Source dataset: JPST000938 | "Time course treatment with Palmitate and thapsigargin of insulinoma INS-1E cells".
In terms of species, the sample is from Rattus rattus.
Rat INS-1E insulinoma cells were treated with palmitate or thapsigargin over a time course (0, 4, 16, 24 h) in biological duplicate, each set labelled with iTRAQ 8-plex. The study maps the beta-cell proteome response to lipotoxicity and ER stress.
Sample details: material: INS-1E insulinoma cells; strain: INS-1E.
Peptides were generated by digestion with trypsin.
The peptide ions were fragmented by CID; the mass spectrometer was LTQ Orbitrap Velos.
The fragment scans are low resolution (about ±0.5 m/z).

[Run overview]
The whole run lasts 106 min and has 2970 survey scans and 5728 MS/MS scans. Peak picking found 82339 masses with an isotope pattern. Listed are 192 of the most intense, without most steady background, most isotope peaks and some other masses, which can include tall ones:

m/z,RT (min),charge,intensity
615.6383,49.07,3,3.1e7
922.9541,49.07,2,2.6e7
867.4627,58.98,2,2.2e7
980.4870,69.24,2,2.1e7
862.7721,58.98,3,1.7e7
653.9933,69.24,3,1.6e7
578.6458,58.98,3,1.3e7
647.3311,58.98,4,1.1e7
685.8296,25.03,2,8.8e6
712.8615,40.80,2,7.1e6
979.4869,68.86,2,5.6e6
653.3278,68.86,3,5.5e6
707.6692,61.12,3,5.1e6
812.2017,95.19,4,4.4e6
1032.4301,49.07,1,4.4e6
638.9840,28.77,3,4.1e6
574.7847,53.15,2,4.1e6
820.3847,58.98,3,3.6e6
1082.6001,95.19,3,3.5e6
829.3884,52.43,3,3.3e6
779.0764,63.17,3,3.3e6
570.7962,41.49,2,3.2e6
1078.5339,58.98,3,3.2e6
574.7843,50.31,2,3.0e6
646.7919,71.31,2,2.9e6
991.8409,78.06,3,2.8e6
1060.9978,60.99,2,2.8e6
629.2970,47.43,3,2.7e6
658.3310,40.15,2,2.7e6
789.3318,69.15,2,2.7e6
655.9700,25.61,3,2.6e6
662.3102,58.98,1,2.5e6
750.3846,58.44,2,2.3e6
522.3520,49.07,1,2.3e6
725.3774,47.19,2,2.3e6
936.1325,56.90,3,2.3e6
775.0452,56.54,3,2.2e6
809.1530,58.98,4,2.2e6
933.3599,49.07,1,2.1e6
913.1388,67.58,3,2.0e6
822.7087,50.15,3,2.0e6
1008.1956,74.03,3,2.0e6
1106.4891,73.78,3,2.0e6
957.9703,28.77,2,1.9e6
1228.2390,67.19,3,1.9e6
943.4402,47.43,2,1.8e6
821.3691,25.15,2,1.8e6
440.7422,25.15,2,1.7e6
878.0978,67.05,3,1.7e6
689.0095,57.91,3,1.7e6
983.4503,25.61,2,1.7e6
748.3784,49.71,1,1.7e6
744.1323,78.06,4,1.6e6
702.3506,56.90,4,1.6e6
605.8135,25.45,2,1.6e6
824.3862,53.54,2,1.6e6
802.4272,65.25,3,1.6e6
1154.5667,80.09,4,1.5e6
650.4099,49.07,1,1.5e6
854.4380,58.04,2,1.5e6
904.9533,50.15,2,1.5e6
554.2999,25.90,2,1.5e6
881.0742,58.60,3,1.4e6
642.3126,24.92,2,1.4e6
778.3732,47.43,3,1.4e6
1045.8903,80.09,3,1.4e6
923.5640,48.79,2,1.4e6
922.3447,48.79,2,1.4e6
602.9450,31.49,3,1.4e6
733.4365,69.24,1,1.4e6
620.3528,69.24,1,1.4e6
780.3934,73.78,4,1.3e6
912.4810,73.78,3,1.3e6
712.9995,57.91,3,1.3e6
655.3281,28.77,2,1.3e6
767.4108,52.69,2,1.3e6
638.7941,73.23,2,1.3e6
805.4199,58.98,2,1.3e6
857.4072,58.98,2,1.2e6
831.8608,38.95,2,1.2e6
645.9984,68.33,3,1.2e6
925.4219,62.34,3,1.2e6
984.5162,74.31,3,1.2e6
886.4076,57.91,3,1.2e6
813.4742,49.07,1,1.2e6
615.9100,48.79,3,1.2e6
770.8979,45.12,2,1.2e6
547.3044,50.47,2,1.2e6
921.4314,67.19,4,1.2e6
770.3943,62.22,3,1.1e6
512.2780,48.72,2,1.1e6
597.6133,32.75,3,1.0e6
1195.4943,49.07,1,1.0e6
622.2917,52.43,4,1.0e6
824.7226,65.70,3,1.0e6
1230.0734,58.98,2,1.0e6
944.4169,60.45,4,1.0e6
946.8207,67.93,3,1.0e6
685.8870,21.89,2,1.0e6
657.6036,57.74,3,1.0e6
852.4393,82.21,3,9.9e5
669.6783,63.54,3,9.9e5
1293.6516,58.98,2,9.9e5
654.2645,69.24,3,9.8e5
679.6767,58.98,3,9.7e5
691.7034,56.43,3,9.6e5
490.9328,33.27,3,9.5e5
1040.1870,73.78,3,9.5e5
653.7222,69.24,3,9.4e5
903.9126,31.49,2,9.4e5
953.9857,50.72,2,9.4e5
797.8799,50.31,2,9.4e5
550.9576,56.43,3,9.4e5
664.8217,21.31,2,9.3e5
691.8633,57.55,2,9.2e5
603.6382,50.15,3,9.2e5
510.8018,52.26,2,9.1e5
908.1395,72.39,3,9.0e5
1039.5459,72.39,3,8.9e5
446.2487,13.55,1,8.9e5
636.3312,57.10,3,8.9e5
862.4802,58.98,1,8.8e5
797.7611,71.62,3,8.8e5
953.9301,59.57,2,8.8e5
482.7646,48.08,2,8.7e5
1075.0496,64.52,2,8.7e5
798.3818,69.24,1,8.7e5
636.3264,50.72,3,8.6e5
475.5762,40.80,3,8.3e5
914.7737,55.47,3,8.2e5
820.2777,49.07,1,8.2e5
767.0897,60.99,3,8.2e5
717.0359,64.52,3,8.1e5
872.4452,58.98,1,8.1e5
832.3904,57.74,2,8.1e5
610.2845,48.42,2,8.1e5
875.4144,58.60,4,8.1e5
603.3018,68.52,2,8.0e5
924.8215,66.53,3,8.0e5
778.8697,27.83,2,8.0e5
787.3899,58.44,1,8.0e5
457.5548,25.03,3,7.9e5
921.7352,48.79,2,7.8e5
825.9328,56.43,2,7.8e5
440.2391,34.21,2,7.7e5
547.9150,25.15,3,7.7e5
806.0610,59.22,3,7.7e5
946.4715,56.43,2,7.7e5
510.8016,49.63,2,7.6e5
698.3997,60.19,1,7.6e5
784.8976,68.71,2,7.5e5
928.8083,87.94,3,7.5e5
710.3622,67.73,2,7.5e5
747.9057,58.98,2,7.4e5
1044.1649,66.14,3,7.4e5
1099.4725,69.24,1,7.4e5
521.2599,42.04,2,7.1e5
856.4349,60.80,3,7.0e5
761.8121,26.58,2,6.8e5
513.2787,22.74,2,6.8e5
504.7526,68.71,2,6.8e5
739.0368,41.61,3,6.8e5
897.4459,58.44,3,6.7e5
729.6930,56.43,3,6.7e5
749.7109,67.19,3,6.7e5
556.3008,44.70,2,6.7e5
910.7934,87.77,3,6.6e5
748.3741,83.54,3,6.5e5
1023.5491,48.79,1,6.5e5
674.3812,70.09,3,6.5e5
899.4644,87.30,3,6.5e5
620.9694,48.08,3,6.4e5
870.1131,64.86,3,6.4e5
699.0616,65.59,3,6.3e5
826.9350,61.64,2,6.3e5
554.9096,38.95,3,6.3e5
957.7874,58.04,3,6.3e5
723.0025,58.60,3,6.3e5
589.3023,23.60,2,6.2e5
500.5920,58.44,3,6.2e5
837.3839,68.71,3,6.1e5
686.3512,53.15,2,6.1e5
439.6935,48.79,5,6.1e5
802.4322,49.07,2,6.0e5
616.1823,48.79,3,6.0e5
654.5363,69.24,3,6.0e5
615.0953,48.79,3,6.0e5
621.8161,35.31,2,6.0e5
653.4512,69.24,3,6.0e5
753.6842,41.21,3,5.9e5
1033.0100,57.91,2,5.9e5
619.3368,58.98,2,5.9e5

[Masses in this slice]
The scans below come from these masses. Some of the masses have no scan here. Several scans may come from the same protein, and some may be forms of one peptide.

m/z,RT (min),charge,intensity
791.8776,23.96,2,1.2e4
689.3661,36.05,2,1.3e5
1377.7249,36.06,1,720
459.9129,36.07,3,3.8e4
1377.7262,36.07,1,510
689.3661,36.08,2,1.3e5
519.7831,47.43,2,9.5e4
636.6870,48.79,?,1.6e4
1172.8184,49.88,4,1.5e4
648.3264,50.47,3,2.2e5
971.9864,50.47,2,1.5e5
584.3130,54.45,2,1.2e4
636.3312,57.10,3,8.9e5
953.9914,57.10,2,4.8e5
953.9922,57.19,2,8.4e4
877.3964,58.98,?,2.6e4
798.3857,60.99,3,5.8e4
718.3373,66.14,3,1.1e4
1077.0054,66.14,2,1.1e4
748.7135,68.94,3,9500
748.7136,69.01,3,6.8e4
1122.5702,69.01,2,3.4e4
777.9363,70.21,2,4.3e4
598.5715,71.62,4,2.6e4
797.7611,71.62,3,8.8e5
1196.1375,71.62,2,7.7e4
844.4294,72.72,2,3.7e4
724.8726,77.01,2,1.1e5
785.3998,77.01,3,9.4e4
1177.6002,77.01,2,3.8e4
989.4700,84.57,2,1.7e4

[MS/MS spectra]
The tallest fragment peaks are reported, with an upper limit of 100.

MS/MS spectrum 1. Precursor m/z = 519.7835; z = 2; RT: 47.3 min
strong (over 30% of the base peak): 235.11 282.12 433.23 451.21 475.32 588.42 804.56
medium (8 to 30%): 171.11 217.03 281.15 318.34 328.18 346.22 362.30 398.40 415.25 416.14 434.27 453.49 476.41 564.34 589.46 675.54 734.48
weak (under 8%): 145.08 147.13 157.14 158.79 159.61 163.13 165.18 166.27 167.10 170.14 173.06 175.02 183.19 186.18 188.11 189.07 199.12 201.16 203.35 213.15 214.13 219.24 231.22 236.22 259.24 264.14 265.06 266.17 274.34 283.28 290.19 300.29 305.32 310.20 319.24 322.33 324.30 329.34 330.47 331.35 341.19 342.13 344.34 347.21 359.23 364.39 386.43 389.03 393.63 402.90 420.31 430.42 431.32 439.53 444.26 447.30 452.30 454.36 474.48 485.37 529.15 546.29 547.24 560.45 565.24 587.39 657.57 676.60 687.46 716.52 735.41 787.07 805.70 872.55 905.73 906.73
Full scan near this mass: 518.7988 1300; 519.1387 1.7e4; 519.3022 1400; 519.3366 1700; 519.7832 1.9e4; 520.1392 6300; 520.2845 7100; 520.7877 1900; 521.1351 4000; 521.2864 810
Candidates:
1) [iTRAQ8plex]-GLISETD: 0.90
Protein: SH3 domain-binding protein 1 (Sh3bp1, D3ZFJ3, Rattus norvegicus)
Fragment annotation:
235.11 y2
346.22 y3-H2O
362.30 b1
451.21 y4
452.30 y4 13C
475.32 b2
476.41 b2 13C
546.29 y5-H2O
547.24 y5-H2O 13C
564.34 y5
565.24 y5 13C
588.42 b3
589.46 b3 13C
657.57 b4-H2O
675.54 b4
676.60 b4 13C
804.56 b5
805.70 b5 13C
905.73 b6
906.73 b6 13C

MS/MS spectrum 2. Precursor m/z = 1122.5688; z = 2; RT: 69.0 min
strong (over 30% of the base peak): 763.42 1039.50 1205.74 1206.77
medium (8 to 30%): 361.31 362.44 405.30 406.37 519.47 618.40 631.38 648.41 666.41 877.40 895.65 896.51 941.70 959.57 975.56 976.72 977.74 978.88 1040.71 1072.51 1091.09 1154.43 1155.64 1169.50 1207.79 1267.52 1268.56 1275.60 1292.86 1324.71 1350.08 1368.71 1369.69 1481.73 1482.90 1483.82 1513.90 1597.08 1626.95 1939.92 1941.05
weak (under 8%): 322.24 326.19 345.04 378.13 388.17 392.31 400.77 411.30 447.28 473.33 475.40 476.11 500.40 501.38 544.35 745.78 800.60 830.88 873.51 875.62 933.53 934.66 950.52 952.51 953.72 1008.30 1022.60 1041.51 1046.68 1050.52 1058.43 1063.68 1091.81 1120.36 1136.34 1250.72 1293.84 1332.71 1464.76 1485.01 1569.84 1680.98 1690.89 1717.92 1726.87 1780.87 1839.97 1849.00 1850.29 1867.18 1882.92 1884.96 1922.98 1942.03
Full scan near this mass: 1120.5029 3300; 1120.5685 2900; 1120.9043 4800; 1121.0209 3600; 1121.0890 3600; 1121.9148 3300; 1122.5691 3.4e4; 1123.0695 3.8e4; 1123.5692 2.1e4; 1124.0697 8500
Candidates:
1) [iTRAQ8plex]-TLEDLTLDSGYGGAADSVR: 0.99
Protein: Ankyrin repeat- and BTB/POZ domain-containing protein 3 (Abtb3, D4AC89, Rattus norvegicus)
Fragment annotation:
361.31 y3
501.38 b2-H2O
519.47 b2
618.40 y6
648.41 b3
763.42 b4
877.40 y9-H2O
895.65 y9
952.51 y10
959.57 b6-H2O
977.74 b6
978.88 b6 13C
1022.60 y11-NH3
1039.50 y11
1072.51 b7-H2O
1154.43 y12
1205.74 b8
1250.72 y13-NH3
1267.52 y13
1292.86 b9
1293.84 b9 13C
1368.71 y14
1464.76 y15-NH3
1481.73 y15
1482.90 y15 13C
1569.84 b12
1626.95 b13

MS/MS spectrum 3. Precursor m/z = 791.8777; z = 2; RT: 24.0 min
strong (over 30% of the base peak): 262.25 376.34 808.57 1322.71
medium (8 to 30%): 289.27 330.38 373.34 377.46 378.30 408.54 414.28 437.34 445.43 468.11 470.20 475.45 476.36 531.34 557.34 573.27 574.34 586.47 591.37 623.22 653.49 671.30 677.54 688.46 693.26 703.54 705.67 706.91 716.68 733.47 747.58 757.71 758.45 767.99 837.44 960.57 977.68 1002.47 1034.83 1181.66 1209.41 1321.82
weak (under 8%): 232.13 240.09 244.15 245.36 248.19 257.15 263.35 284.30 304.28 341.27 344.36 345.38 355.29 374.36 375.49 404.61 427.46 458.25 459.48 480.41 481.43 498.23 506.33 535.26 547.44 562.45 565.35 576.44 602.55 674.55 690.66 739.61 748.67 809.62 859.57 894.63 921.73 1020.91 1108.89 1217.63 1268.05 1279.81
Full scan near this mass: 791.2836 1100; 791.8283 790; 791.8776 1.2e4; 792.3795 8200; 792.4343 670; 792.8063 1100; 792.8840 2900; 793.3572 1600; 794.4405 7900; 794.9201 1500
Candidates:
1) [iTRAQ8plex]-ASTEDSPDVDSR: 0.80
Protein: Transient receptor potential cation channel subfamily M member 7 (Trpm7, Q925B3, Rattus norvegicus), if the peptide is right
Fragment annotation:
244.15 y2-H2O
262.25 y2
376.34 b1
445.43 b2-H2O
458.25 y4-H2O
573.27 y5-H2O
591.37 y5
671.30 y6-NH3
688.46 y6
693.26 b4
758.45 y7-NH3
808.57 b5
809.62 b5 13C
1002.47 y9-NH3
1321.82 b10

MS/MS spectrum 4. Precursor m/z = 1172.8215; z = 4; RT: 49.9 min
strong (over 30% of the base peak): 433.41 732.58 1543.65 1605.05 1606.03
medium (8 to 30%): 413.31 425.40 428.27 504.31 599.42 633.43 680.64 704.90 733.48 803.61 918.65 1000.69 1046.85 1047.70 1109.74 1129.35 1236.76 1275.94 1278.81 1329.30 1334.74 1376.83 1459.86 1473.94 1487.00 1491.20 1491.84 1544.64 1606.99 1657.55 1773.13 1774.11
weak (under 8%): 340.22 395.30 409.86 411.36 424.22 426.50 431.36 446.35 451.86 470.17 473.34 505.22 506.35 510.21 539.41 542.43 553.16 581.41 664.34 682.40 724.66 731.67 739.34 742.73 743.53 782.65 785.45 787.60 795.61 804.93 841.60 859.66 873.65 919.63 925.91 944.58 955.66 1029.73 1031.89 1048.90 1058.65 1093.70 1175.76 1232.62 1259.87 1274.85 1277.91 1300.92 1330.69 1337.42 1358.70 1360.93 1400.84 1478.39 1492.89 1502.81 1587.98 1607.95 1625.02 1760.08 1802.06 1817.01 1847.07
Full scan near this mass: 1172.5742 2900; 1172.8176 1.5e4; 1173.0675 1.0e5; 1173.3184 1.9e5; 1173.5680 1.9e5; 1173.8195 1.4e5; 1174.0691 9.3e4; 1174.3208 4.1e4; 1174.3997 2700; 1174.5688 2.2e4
Candidates:
1) [iTRAQ8plex]-QAEVADQQTTDLPAENGETENQSPASEEEK[iTRAQ8plex]EAK[iTRAQ8plex]SD: 0.99
Protein: High-mobility group nucleosome binding domain 1 (Hmgn1, Q5U1W8, Rattus norvegicus)
Fragment annotation:
433.41 b1
504.31 b2
505.22 b2 13C
633.43 b3
724.66 y4
732.58 b4
733.48 b4 13C
803.61 b5
918.65 b6
919.63 b6 13C
1029.73 b7-NH3
1129.35 y15²⁺
1337.42 y19²⁺
1376.83 b10
1473.94 b11-H2O
1491.84 b11
1492.89 b11 13C
1587.98 b12-NH3
1605.05 b12
1606.03 b12 13C
1760.08 y10
1773.13 b14
1774.11 b14 13C

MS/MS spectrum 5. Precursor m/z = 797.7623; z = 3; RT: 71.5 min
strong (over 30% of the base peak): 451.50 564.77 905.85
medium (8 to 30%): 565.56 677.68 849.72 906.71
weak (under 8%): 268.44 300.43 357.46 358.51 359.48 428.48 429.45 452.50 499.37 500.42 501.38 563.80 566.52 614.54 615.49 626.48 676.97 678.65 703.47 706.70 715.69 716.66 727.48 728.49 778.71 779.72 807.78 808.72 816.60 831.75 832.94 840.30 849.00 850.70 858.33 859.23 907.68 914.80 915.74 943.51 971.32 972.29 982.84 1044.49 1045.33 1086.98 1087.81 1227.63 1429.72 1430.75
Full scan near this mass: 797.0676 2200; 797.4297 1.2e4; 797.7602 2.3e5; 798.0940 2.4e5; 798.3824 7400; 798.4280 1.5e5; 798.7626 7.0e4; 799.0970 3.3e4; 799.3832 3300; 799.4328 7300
Candidates:
1) [Acetyl]-AEGGAADLDTQRSDIATLLK[iTRAQ8plex]: 0.99
Protein: Ubiquitin carboxyl-terminal hydrolase 15 (Usp15, Q9R085, Rattus norvegicus)
Fragment annotation:
300.43 b3
357.46 b4
358.51 b4 13C
428.48 b5
429.45 b5 13C
451.50 y1
452.50 y1 13C
499.37 b6
500.42 b6 13C
564.77 y2
677.68 y3
678.65 y3 13C
715.69 b14²⁺
727.48 b8
728.49 b8 13C
778.71 y4
779.72 y4 13C
807.78 b16²⁺
849.00 b17-H2O²⁺
849.72 y5
850.70 y5 13C
858.33 b17²⁺
905.85 b18-H2O²⁺
914.80 b18²⁺
971.32 b19²⁺

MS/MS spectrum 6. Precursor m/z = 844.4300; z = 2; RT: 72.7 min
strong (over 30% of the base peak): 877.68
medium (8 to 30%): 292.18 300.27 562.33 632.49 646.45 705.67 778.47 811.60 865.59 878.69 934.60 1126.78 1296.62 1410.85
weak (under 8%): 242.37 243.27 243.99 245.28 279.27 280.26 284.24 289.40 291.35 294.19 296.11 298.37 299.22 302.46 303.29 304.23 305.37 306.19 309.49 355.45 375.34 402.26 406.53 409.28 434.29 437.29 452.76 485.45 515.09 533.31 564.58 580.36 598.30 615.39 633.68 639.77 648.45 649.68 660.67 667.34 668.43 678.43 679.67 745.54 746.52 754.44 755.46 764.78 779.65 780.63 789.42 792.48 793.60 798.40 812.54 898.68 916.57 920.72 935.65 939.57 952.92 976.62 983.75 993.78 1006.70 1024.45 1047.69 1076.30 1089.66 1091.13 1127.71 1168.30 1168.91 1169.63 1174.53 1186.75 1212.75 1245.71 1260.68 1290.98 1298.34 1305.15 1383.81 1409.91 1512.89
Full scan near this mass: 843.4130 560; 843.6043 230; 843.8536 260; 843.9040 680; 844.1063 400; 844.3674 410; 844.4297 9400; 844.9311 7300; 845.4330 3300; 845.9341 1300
Candidates:
1) [iTRAQ8plex]-EQSEVGSM[Oxidation]GALLF: 0.99
Protein: Protein transport protein Sec61 subunit alpha isoform 1 (Sec61a1, P61621, Rattus norvegicus)
Fragment annotation:
279.27 y2
434.29 b1
562.33 b2
632.49 b3-NH3
633.68 b3-NH3 13C
778.47 b4
779.65 b4 13C
793.60 y8-H2O
811.60 y8
812.54 y8 13C
877.68 b5
878.69 b5 13C
934.60 b6
935.65 b6 13C
1126.78 y11
1127.71 y11 13C
1296.62 b10
1409.91 b11

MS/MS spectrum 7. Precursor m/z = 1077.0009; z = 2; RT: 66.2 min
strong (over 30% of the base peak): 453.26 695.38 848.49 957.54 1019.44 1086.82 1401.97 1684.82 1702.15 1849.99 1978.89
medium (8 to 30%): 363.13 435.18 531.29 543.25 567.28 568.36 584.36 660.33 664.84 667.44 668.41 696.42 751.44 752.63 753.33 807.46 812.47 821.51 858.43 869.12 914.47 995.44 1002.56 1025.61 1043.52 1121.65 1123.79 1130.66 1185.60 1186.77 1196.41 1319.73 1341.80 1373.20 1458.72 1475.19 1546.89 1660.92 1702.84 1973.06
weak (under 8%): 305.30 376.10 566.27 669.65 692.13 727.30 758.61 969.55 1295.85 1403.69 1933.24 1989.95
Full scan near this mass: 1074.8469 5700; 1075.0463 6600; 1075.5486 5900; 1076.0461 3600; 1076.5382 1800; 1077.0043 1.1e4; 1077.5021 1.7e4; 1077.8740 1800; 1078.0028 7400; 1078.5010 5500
Candidates:
1) [iTRAQ8plex]-FNEYVEVTDSPDYDR: 0.99
Protein: Phosphatase and actin regulator 2 (Phactr2, P62025, Rattus norvegicus)
Fragment annotation:
435.18 y3-H2O
453.26 y3
566.27 b2
667.44 a3
695.38 b3
696.42 b3 13C
858.43 b4
957.54 b5
1086.82 b6
1185.60 b7
1186.77 b7 13C
1196.41 y10
1295.85 y11
1401.97 b9
1458.72 y12
1684.82 y14-NH3
1702.15 y14
1978.89 b14

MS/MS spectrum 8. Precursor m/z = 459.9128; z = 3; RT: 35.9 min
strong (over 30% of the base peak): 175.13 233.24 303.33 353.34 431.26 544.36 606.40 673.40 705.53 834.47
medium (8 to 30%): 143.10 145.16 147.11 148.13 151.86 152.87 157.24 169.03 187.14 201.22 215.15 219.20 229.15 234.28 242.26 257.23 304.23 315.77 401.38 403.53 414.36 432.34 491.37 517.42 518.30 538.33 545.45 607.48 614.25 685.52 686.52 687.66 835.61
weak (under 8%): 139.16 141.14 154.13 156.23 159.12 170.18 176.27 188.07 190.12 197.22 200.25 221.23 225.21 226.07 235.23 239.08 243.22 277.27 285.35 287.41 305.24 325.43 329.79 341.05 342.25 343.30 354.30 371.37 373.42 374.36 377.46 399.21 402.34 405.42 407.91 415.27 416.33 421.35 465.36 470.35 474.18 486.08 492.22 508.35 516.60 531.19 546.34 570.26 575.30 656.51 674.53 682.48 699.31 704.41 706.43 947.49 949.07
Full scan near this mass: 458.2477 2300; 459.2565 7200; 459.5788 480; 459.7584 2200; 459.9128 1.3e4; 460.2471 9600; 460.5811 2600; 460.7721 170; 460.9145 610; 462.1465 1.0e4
Candidates:
1) [iTRAQ8plex]-N[Deamidated]ADVELQQR: 0.98
Protein: AP-2 complex subunit alpha-2 (Ap2a2, P18484, Rattus norvegicus)
Fragment annotation:
157.24 y1-H2O
175.13 y1
303.33 y2
353.34 b4²⁺
431.26 y3
432.34 y3 13C
491.37 b2
492.22 b2 13C
538.33 b7²⁺
544.36 y4
545.45 y4 13C
606.40 b3
607.48 b3 13C
673.40 y5
674.53 y5 13C
705.53 b4
706.43 b4 13C
834.47 b5
835.61 b5 13C
947.49 b6

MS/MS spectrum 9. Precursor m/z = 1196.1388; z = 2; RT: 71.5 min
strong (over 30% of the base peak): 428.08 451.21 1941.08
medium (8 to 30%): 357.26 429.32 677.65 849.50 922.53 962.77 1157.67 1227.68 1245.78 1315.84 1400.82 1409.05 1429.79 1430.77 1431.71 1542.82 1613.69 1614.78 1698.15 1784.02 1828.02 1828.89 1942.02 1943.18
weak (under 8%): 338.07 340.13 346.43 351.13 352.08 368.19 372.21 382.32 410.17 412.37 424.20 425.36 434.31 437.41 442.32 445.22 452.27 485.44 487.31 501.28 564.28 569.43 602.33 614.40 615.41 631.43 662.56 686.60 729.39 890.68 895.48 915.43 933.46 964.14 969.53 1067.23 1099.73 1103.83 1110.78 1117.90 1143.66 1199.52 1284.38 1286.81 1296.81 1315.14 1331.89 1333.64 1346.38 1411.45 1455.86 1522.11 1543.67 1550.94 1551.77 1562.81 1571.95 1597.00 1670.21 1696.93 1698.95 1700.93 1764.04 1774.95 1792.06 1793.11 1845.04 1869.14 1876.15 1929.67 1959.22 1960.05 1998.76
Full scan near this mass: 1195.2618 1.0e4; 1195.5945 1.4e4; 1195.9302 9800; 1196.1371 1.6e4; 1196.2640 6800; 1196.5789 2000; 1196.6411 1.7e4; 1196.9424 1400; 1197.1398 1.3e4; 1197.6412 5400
The same neutral mass as scan 5, at another charge and at about the same time. The peaks in common include that scan's b4, b5, y1, y3 and y5.
Candidates:
1) [Acetyl]-AEGGAADLDTQRSDIATLLK[iTRAQ8plex]: 0.99
Protein: Ubiquitin carboxyl-terminal hydrolase 15 (Usp15, Q9R085, Rattus norvegicus)
Fragment annotation:
357.26 b4
410.17 b5-H2O
428.08 b5
434.31 y1-NH3
451.21 y1
452.27 y1 13C
614.40 b7
677.65 y3
849.50 y5
962.77 y6
1227.68 b12
1296.81 b13-H2O
1429.79 b14
1430.77 b14 13C
1542.82 b15
1543.67 b15 13C
1613.69 b16
1614.78 b16 13C
1696.93 b17-H2O
1828.02 b18
1828.89 b18 13C
1876.15 y14-NH3
1941.08 b19
1942.02 b19 13C

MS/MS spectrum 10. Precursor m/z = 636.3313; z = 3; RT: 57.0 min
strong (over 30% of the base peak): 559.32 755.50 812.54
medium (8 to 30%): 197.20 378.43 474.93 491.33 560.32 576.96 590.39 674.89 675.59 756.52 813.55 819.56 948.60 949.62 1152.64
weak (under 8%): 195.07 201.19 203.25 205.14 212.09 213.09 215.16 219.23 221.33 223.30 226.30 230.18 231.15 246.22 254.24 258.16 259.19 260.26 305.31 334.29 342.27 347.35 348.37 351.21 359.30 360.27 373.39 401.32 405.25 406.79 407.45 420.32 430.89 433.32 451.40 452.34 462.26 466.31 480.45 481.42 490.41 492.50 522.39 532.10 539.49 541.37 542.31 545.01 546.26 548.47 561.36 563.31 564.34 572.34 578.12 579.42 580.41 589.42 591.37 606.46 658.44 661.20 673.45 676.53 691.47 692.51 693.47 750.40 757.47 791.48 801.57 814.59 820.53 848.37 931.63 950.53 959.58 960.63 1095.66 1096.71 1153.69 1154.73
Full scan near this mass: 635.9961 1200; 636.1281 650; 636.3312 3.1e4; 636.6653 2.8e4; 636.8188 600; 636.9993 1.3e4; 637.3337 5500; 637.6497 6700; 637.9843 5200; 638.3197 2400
Candidates:
1) [iTRAQ8plex]-N[Deamidated]AVTQEFGPVPDTAR: 0.98
Protein: Aconitate hydratase, mitochondrial (Aco2, Q9ER34, Rattus norvegicus)
Fragment annotation:
246.22 y2
347.35 y3
378.43 y7²⁺
406.79 y8²⁺
420.32 b1
462.26 y4
474.93 b6²⁺
480.45 y9²⁺
491.33 b2
492.50 b2 13C
541.37 y5-H2O
542.31 y5-H2O 13C
545.01 y10²⁺
548.47 b7²⁺
559.32 y5
560.32 y5 13C
576.96 b8²⁺
590.39 b3
591.37 b3 13C
658.44 y6
673.45 b4-H2O
674.89 b10²⁺
691.47 b4
692.51 b4 13C
755.50 y7
756.52 y7 13C
812.54 y8
813.55 y8 13C
819.56 b5
820.53 b5 13C
948.60 b6
949.62 b6 13C
959.58 y9
960.63 y9 13C
1095.66 b7
1096.71 b7 13C
1152.64 b8
1153.69 b8 13C

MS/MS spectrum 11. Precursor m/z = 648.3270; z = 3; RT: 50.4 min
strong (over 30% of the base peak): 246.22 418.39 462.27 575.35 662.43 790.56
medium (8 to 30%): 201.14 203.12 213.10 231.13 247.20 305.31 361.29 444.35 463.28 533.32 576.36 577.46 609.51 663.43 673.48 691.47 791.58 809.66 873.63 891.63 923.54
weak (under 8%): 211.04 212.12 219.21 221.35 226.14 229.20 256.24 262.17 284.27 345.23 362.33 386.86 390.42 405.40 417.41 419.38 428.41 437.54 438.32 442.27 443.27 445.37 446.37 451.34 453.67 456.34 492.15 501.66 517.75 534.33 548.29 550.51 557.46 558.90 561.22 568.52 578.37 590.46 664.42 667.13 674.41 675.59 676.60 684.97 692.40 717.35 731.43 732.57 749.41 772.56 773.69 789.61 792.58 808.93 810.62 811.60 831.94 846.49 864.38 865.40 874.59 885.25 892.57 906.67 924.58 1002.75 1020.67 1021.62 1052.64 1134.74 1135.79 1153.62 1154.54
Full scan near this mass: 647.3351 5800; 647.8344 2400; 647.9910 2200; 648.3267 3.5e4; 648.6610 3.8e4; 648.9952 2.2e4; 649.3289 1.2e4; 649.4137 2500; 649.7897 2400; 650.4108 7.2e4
Candidates:
1) [iTRAQ8plex]-IN[Deamidated]GTVTENM[Oxidation]SLTDAR: 0.95
Protein: Tight junction protein 2 (Tjp2, A0ABK0LFN1, Rattus norvegicus)
Fragment annotation:
229.20 y2-NH3
246.22 y2
361.29 y3
362.33 y3 13C
390.42 a1
405.40 y7²⁺
418.39 b1
419.38 b1 13C
444.35 y4-H2O
462.27 y4
463.28 y4 13C
533.32 b2
534.33 b2 13C
575.35 y5
576.36 y5 13C
577.46 y10²⁺
590.46 b3
662.43 y6
663.43 y6 13C
673.48 b4-H2O
691.47 b4
692.40 b4 13C
772.56 b5-H2O
773.69 b5-H2O 13C
790.56 b5
791.58 b5 13C
873.63 b6-H2O
891.63 b6
892.57 b6 13C
923.54 y8
924.58 y8 13C
1020.67 b7
1021.62 b7 13C
1052.64 y9
1134.74 b8
1153.62 y10
1154.54 y10 13C

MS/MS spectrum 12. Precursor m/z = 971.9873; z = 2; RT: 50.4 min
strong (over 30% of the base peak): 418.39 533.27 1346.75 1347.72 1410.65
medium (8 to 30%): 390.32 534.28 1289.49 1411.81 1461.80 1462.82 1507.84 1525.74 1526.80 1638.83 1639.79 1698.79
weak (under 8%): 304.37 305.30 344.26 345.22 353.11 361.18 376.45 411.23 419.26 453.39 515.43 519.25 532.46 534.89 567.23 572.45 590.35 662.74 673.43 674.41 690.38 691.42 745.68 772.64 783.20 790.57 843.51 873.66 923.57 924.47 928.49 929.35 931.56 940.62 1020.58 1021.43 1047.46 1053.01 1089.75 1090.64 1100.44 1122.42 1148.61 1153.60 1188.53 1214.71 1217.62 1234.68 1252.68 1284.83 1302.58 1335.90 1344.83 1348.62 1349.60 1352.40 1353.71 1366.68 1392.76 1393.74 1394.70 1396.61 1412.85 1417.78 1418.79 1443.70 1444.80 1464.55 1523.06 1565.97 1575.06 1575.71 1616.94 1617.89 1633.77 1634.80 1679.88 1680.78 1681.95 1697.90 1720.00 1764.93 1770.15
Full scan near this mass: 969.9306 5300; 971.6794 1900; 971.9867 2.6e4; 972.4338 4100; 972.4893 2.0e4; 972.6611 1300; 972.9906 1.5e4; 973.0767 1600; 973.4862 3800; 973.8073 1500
Same neutral mass as scan 11, in a different charge state and at about the same time. The peaks in common include that scan's b2, b3, b4, b5, b7, y3, y8 and y10.
Candidates:
1) [iTRAQ8plex]-IN[Deamidated]GTVTENM[Oxidation]SLTDAR: 0.98
Protein: Tight junction protein 2 (Tjp2, A0ABK0LFN1, Rattus norvegicus)
Fragment annotation:
344.26 y3-NH3
361.18 y3
390.32 a1
418.39 b1
419.26 b1 13C
515.43 b2-H2O
533.27 b2
534.28 b2 13C
572.45 b3-H2O
590.35 b3
673.43 b4-H2O
674.41 b4-NH3
691.42 b4
790.57 b5
873.66 b6-H2O
923.57 y8
924.47 y8 13C
1020.58 b7
1153.60 y10
1234.68 y11-H2O
1252.68 y11
1353.71 y12
1392.76 y13-H2O
1393.74 y13-NH3
1394.70 y13-NH3 13C
1410.65 y13
1411.81 y13 13C
1507.84 y14-H2O
1525.74 y14
1526.80 y14 13C
1679.88 b13-H2O
1697.90 b13

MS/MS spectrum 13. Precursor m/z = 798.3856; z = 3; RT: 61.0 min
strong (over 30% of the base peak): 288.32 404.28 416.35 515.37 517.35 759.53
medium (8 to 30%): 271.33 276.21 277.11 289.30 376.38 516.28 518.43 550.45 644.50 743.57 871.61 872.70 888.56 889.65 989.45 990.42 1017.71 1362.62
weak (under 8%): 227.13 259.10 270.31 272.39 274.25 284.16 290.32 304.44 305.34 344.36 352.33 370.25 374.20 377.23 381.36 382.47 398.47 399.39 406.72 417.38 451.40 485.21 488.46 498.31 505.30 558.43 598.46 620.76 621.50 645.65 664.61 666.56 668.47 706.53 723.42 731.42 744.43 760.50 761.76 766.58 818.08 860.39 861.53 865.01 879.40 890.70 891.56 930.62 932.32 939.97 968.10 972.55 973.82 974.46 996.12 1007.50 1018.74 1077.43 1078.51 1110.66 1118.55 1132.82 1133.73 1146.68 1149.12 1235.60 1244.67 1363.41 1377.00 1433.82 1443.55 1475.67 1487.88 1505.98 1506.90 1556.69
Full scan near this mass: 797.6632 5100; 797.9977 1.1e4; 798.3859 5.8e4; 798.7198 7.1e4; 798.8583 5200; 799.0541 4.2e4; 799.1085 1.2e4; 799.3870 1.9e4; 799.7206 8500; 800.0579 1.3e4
Candidates:
1) [iTRAQ8plex]-VLPEGATC[Carbamidomethyl]DEEEDEVQLR: 0.99
Protein: Histone-lysine N-methyltransferase 2B (Kmt2b, A0A0G2K1E3, Rattus norvegicus)
Fragment annotation:
270.31 y2-H2O
271.33 y2-NH3
288.32 y2
376.38 a1
404.28 b1
416.35 y3
417.38 y3 13C
515.37 y4
516.28 y4 13C
517.35 b2
518.43 b2 13C
644.50 y5
645.65 y5 13C
743.57 b4
759.53 y6
760.50 y6 13C
871.61 b6
888.56 y7
889.65 y7 13C
939.97 b14²⁺
989.45 b15²⁺
1017.71 y8
1018.74 y8 13C
1132.82 b8
1146.68 y9

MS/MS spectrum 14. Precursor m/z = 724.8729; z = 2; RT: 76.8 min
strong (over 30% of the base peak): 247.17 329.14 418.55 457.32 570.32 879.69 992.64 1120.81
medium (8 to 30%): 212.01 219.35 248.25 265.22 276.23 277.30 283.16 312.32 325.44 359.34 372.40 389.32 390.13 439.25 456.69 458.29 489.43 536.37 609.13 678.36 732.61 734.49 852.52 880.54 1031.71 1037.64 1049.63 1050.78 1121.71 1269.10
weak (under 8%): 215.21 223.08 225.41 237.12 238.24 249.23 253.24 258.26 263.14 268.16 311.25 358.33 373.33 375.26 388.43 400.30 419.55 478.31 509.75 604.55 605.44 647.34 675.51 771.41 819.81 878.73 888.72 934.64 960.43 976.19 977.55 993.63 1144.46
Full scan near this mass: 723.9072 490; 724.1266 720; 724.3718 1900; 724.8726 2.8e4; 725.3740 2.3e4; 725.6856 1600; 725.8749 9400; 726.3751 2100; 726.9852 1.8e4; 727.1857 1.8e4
Candidates:
1) [iTRAQ8plex]-IADQFLGAM[Oxidation]Y: 0.99
Protein: Lysine-specific histone demethylase (Kdm1a, A0ABK0LI04, Rattus norvegicus)
Fragment annotation:
311.25 y2-H2O
329.14 y2
400.30 y3
418.55 b1
419.55 b1 13C
439.25 y4-H2O
457.32 y4
458.29 y4 13C
489.43 b2
570.32 y5
604.55 b3
732.61 b4
879.69 b5
880.54 b5 13C
960.43 y8
992.64 b6
993.63 b6 13C
1031.71 y9 or b7-H2O
1049.63 b7
1050.78 b7 13C
1120.81 b8
1121.71 b8 13C

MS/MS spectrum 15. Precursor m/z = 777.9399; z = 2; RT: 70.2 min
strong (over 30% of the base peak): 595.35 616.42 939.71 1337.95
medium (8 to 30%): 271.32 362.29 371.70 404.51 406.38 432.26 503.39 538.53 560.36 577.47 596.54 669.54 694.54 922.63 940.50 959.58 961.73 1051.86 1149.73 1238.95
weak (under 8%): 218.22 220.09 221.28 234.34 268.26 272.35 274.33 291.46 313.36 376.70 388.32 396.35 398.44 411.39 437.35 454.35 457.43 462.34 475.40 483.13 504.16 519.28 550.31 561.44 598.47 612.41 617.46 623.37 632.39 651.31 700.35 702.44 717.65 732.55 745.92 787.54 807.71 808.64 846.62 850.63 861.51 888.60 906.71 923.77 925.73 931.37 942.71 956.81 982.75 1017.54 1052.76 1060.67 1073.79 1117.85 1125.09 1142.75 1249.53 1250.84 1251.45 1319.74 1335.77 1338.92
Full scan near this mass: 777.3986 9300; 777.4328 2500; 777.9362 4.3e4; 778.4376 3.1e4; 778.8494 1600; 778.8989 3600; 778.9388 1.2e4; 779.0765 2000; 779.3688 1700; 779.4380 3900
Candidates:
1) [iTRAQ8plex]-TPLPPELADVQA: 0.90
Protein: Zinc finger protein 706 (Zfp706, A6HR39, Rattus norvegicus)
Fragment annotation:
218.22 y2
406.38 b1
432.26 y4
475.40 a2
503.39 y5 or b2
616.42 y6 or b3
922.63 y9-NH3 or b6-NH3
939.71 y9 or b6
1149.73 y11
1238.95 b9
1319.74 b10-H2O
1337.95 b10
1338.92 b10 13C

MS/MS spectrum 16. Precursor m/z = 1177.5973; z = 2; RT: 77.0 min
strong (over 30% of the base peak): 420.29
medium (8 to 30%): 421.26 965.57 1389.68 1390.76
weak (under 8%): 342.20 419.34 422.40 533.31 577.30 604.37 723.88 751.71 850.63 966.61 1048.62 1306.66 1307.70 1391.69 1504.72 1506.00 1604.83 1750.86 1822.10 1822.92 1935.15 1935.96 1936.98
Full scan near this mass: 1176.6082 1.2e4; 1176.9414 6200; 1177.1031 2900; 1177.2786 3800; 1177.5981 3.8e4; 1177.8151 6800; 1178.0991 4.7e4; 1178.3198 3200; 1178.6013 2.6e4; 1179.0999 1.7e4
Candidates:
1) [iTRAQ8plex]-DLAFVDPEDC[Carbamidomethyl]TPLSTITR: 0.90
Protein: Metal transporter (Cnnm3, D4ACK7, Rattus norvegicus)
Fragment annotation:
420.29 b1
421.26 b1 13C
577.30 y5
604.37 b3
850.63 b5
965.57 b6
966.61 b6 13C
1048.62 y9
1306.66 b9
1389.68 y12
1390.76 y12 13C
1504.72 y13
1750.86 y15

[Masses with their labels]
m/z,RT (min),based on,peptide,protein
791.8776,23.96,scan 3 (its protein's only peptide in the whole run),[iTRAQ8plex]-ASTEDSPDVDSR (uncertain),"Trpm7, if the peptide is right (rests on one peptide)"
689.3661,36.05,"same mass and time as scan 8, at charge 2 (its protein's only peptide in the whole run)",[iTRAQ8plex]-N[Deamidated]ADVELQQR,Ap2a2 (rests on one peptide)
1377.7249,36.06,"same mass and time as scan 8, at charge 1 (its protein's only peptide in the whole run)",[iTRAQ8plex]-N[Deamidated]ADVELQQR,Ap2a2 (rests on one peptide)
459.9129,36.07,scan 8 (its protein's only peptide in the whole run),[iTRAQ8plex]-N[Deamidated]ADVELQQR,Ap2a2 (rests on one peptide)
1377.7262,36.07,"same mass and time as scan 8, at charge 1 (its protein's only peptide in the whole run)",[iTRAQ8plex]-N[Deamidated]ADVELQQR,Ap2a2 (rests on one peptide)
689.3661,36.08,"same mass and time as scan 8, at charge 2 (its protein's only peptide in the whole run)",[iTRAQ8plex]-N[Deamidated]ADVELQQR,Ap2a2 (rests on one peptide)
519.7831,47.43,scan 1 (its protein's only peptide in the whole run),[iTRAQ8plex]-GLISETD,Sh3bp1 (rests on one peptide)
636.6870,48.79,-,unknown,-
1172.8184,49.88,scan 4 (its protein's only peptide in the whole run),[iTRAQ8plex]-QAEVADQQTTDLPAENGETENQSPASEEEK[iTRAQ8plex]EAK[iTRAQ8plex]SD,Hmgn1 (rests on one peptide)
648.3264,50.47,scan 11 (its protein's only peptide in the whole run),[iTRAQ8plex]-IN[Deamidated]GTVTENM[Oxidation]SLTDAR,Tjp2 (rests on one peptide)
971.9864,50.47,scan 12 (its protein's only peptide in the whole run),[iTRAQ8plex]-IN[Deamidated]GTVTENM[Oxidation]SLTDAR,Tjp2 (rests on one peptide)
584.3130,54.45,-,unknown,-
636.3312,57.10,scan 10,[iTRAQ8plex]-N[Deamidated]AVTQEFGPVPDTAR,Aco2
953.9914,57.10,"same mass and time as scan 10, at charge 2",[iTRAQ8plex]-N[Deamidated]AVTQEFGPVPDTAR,Aco2
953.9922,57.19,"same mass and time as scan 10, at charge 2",[iTRAQ8plex]-N[Deamidated]AVTQEFGPVPDTAR,Aco2
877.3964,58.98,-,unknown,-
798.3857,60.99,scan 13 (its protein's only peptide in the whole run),[iTRAQ8plex]-VLPEGATC[Carbamidomethyl]DEEEDEVQLR,Kmt2b (rests on one peptide)
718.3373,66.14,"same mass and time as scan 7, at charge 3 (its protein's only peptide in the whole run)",[iTRAQ8plex]-FNEYVEVTDSPDYDR,Phactr2 (rests on one peptide)
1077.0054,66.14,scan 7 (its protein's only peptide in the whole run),[iTRAQ8plex]-FNEYVEVTDSPDYDR,Phactr2 (rests on one peptide)
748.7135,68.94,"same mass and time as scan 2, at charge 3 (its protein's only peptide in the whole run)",[iTRAQ8plex]-TLEDLTLDSGYGGAADSVR,Abtb3 (rests on one peptide)
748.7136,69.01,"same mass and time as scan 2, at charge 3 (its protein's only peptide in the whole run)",[iTRAQ8plex]-TLEDLTLDSGYGGAADSVR,Abtb3 (rests on one peptide)
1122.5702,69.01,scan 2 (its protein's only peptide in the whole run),[iTRAQ8plex]-TLEDLTLDSGYGGAADSVR,Abtb3 (rests on one peptide)
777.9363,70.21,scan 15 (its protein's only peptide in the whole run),[iTRAQ8plex]-TPLPPELADVQA,Zfp706 (rests on one peptide)
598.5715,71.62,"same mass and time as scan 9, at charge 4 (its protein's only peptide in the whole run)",[Acetyl]-AEGGAADLDTQRSDIATLLK[iTRAQ8plex],Usp15 (rests on one peptide)
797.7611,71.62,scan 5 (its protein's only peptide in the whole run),[Acetyl]-AEGGAADLDTQRSDIATLLK[iTRAQ8plex],Usp15 (rests on one peptide)
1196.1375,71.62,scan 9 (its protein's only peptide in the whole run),[Acetyl]-AEGGAADLDTQRSDIATLLK[iTRAQ8plex],Usp15 (rests on one peptide)
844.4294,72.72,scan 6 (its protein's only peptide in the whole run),[iTRAQ8plex]-EQSEVGSM[Oxidation]GALLF,Sec61a1 (rests on one peptide)
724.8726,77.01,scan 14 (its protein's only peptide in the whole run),[iTRAQ8plex]-IADQFLGAM[Oxidation]Y,Kdm1a (rests on one peptide)
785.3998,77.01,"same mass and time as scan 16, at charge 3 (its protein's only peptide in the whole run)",[iTRAQ8plex]-DLAFVDPEDC[Carbamidomethyl]TPLSTITR,Cnnm3 (rests on one peptide)
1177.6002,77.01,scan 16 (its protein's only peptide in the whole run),[iTRAQ8plex]-DLAFVDPEDC[Carbamidomethyl]TPLSTITR,Cnnm3 (rests on one peptide)
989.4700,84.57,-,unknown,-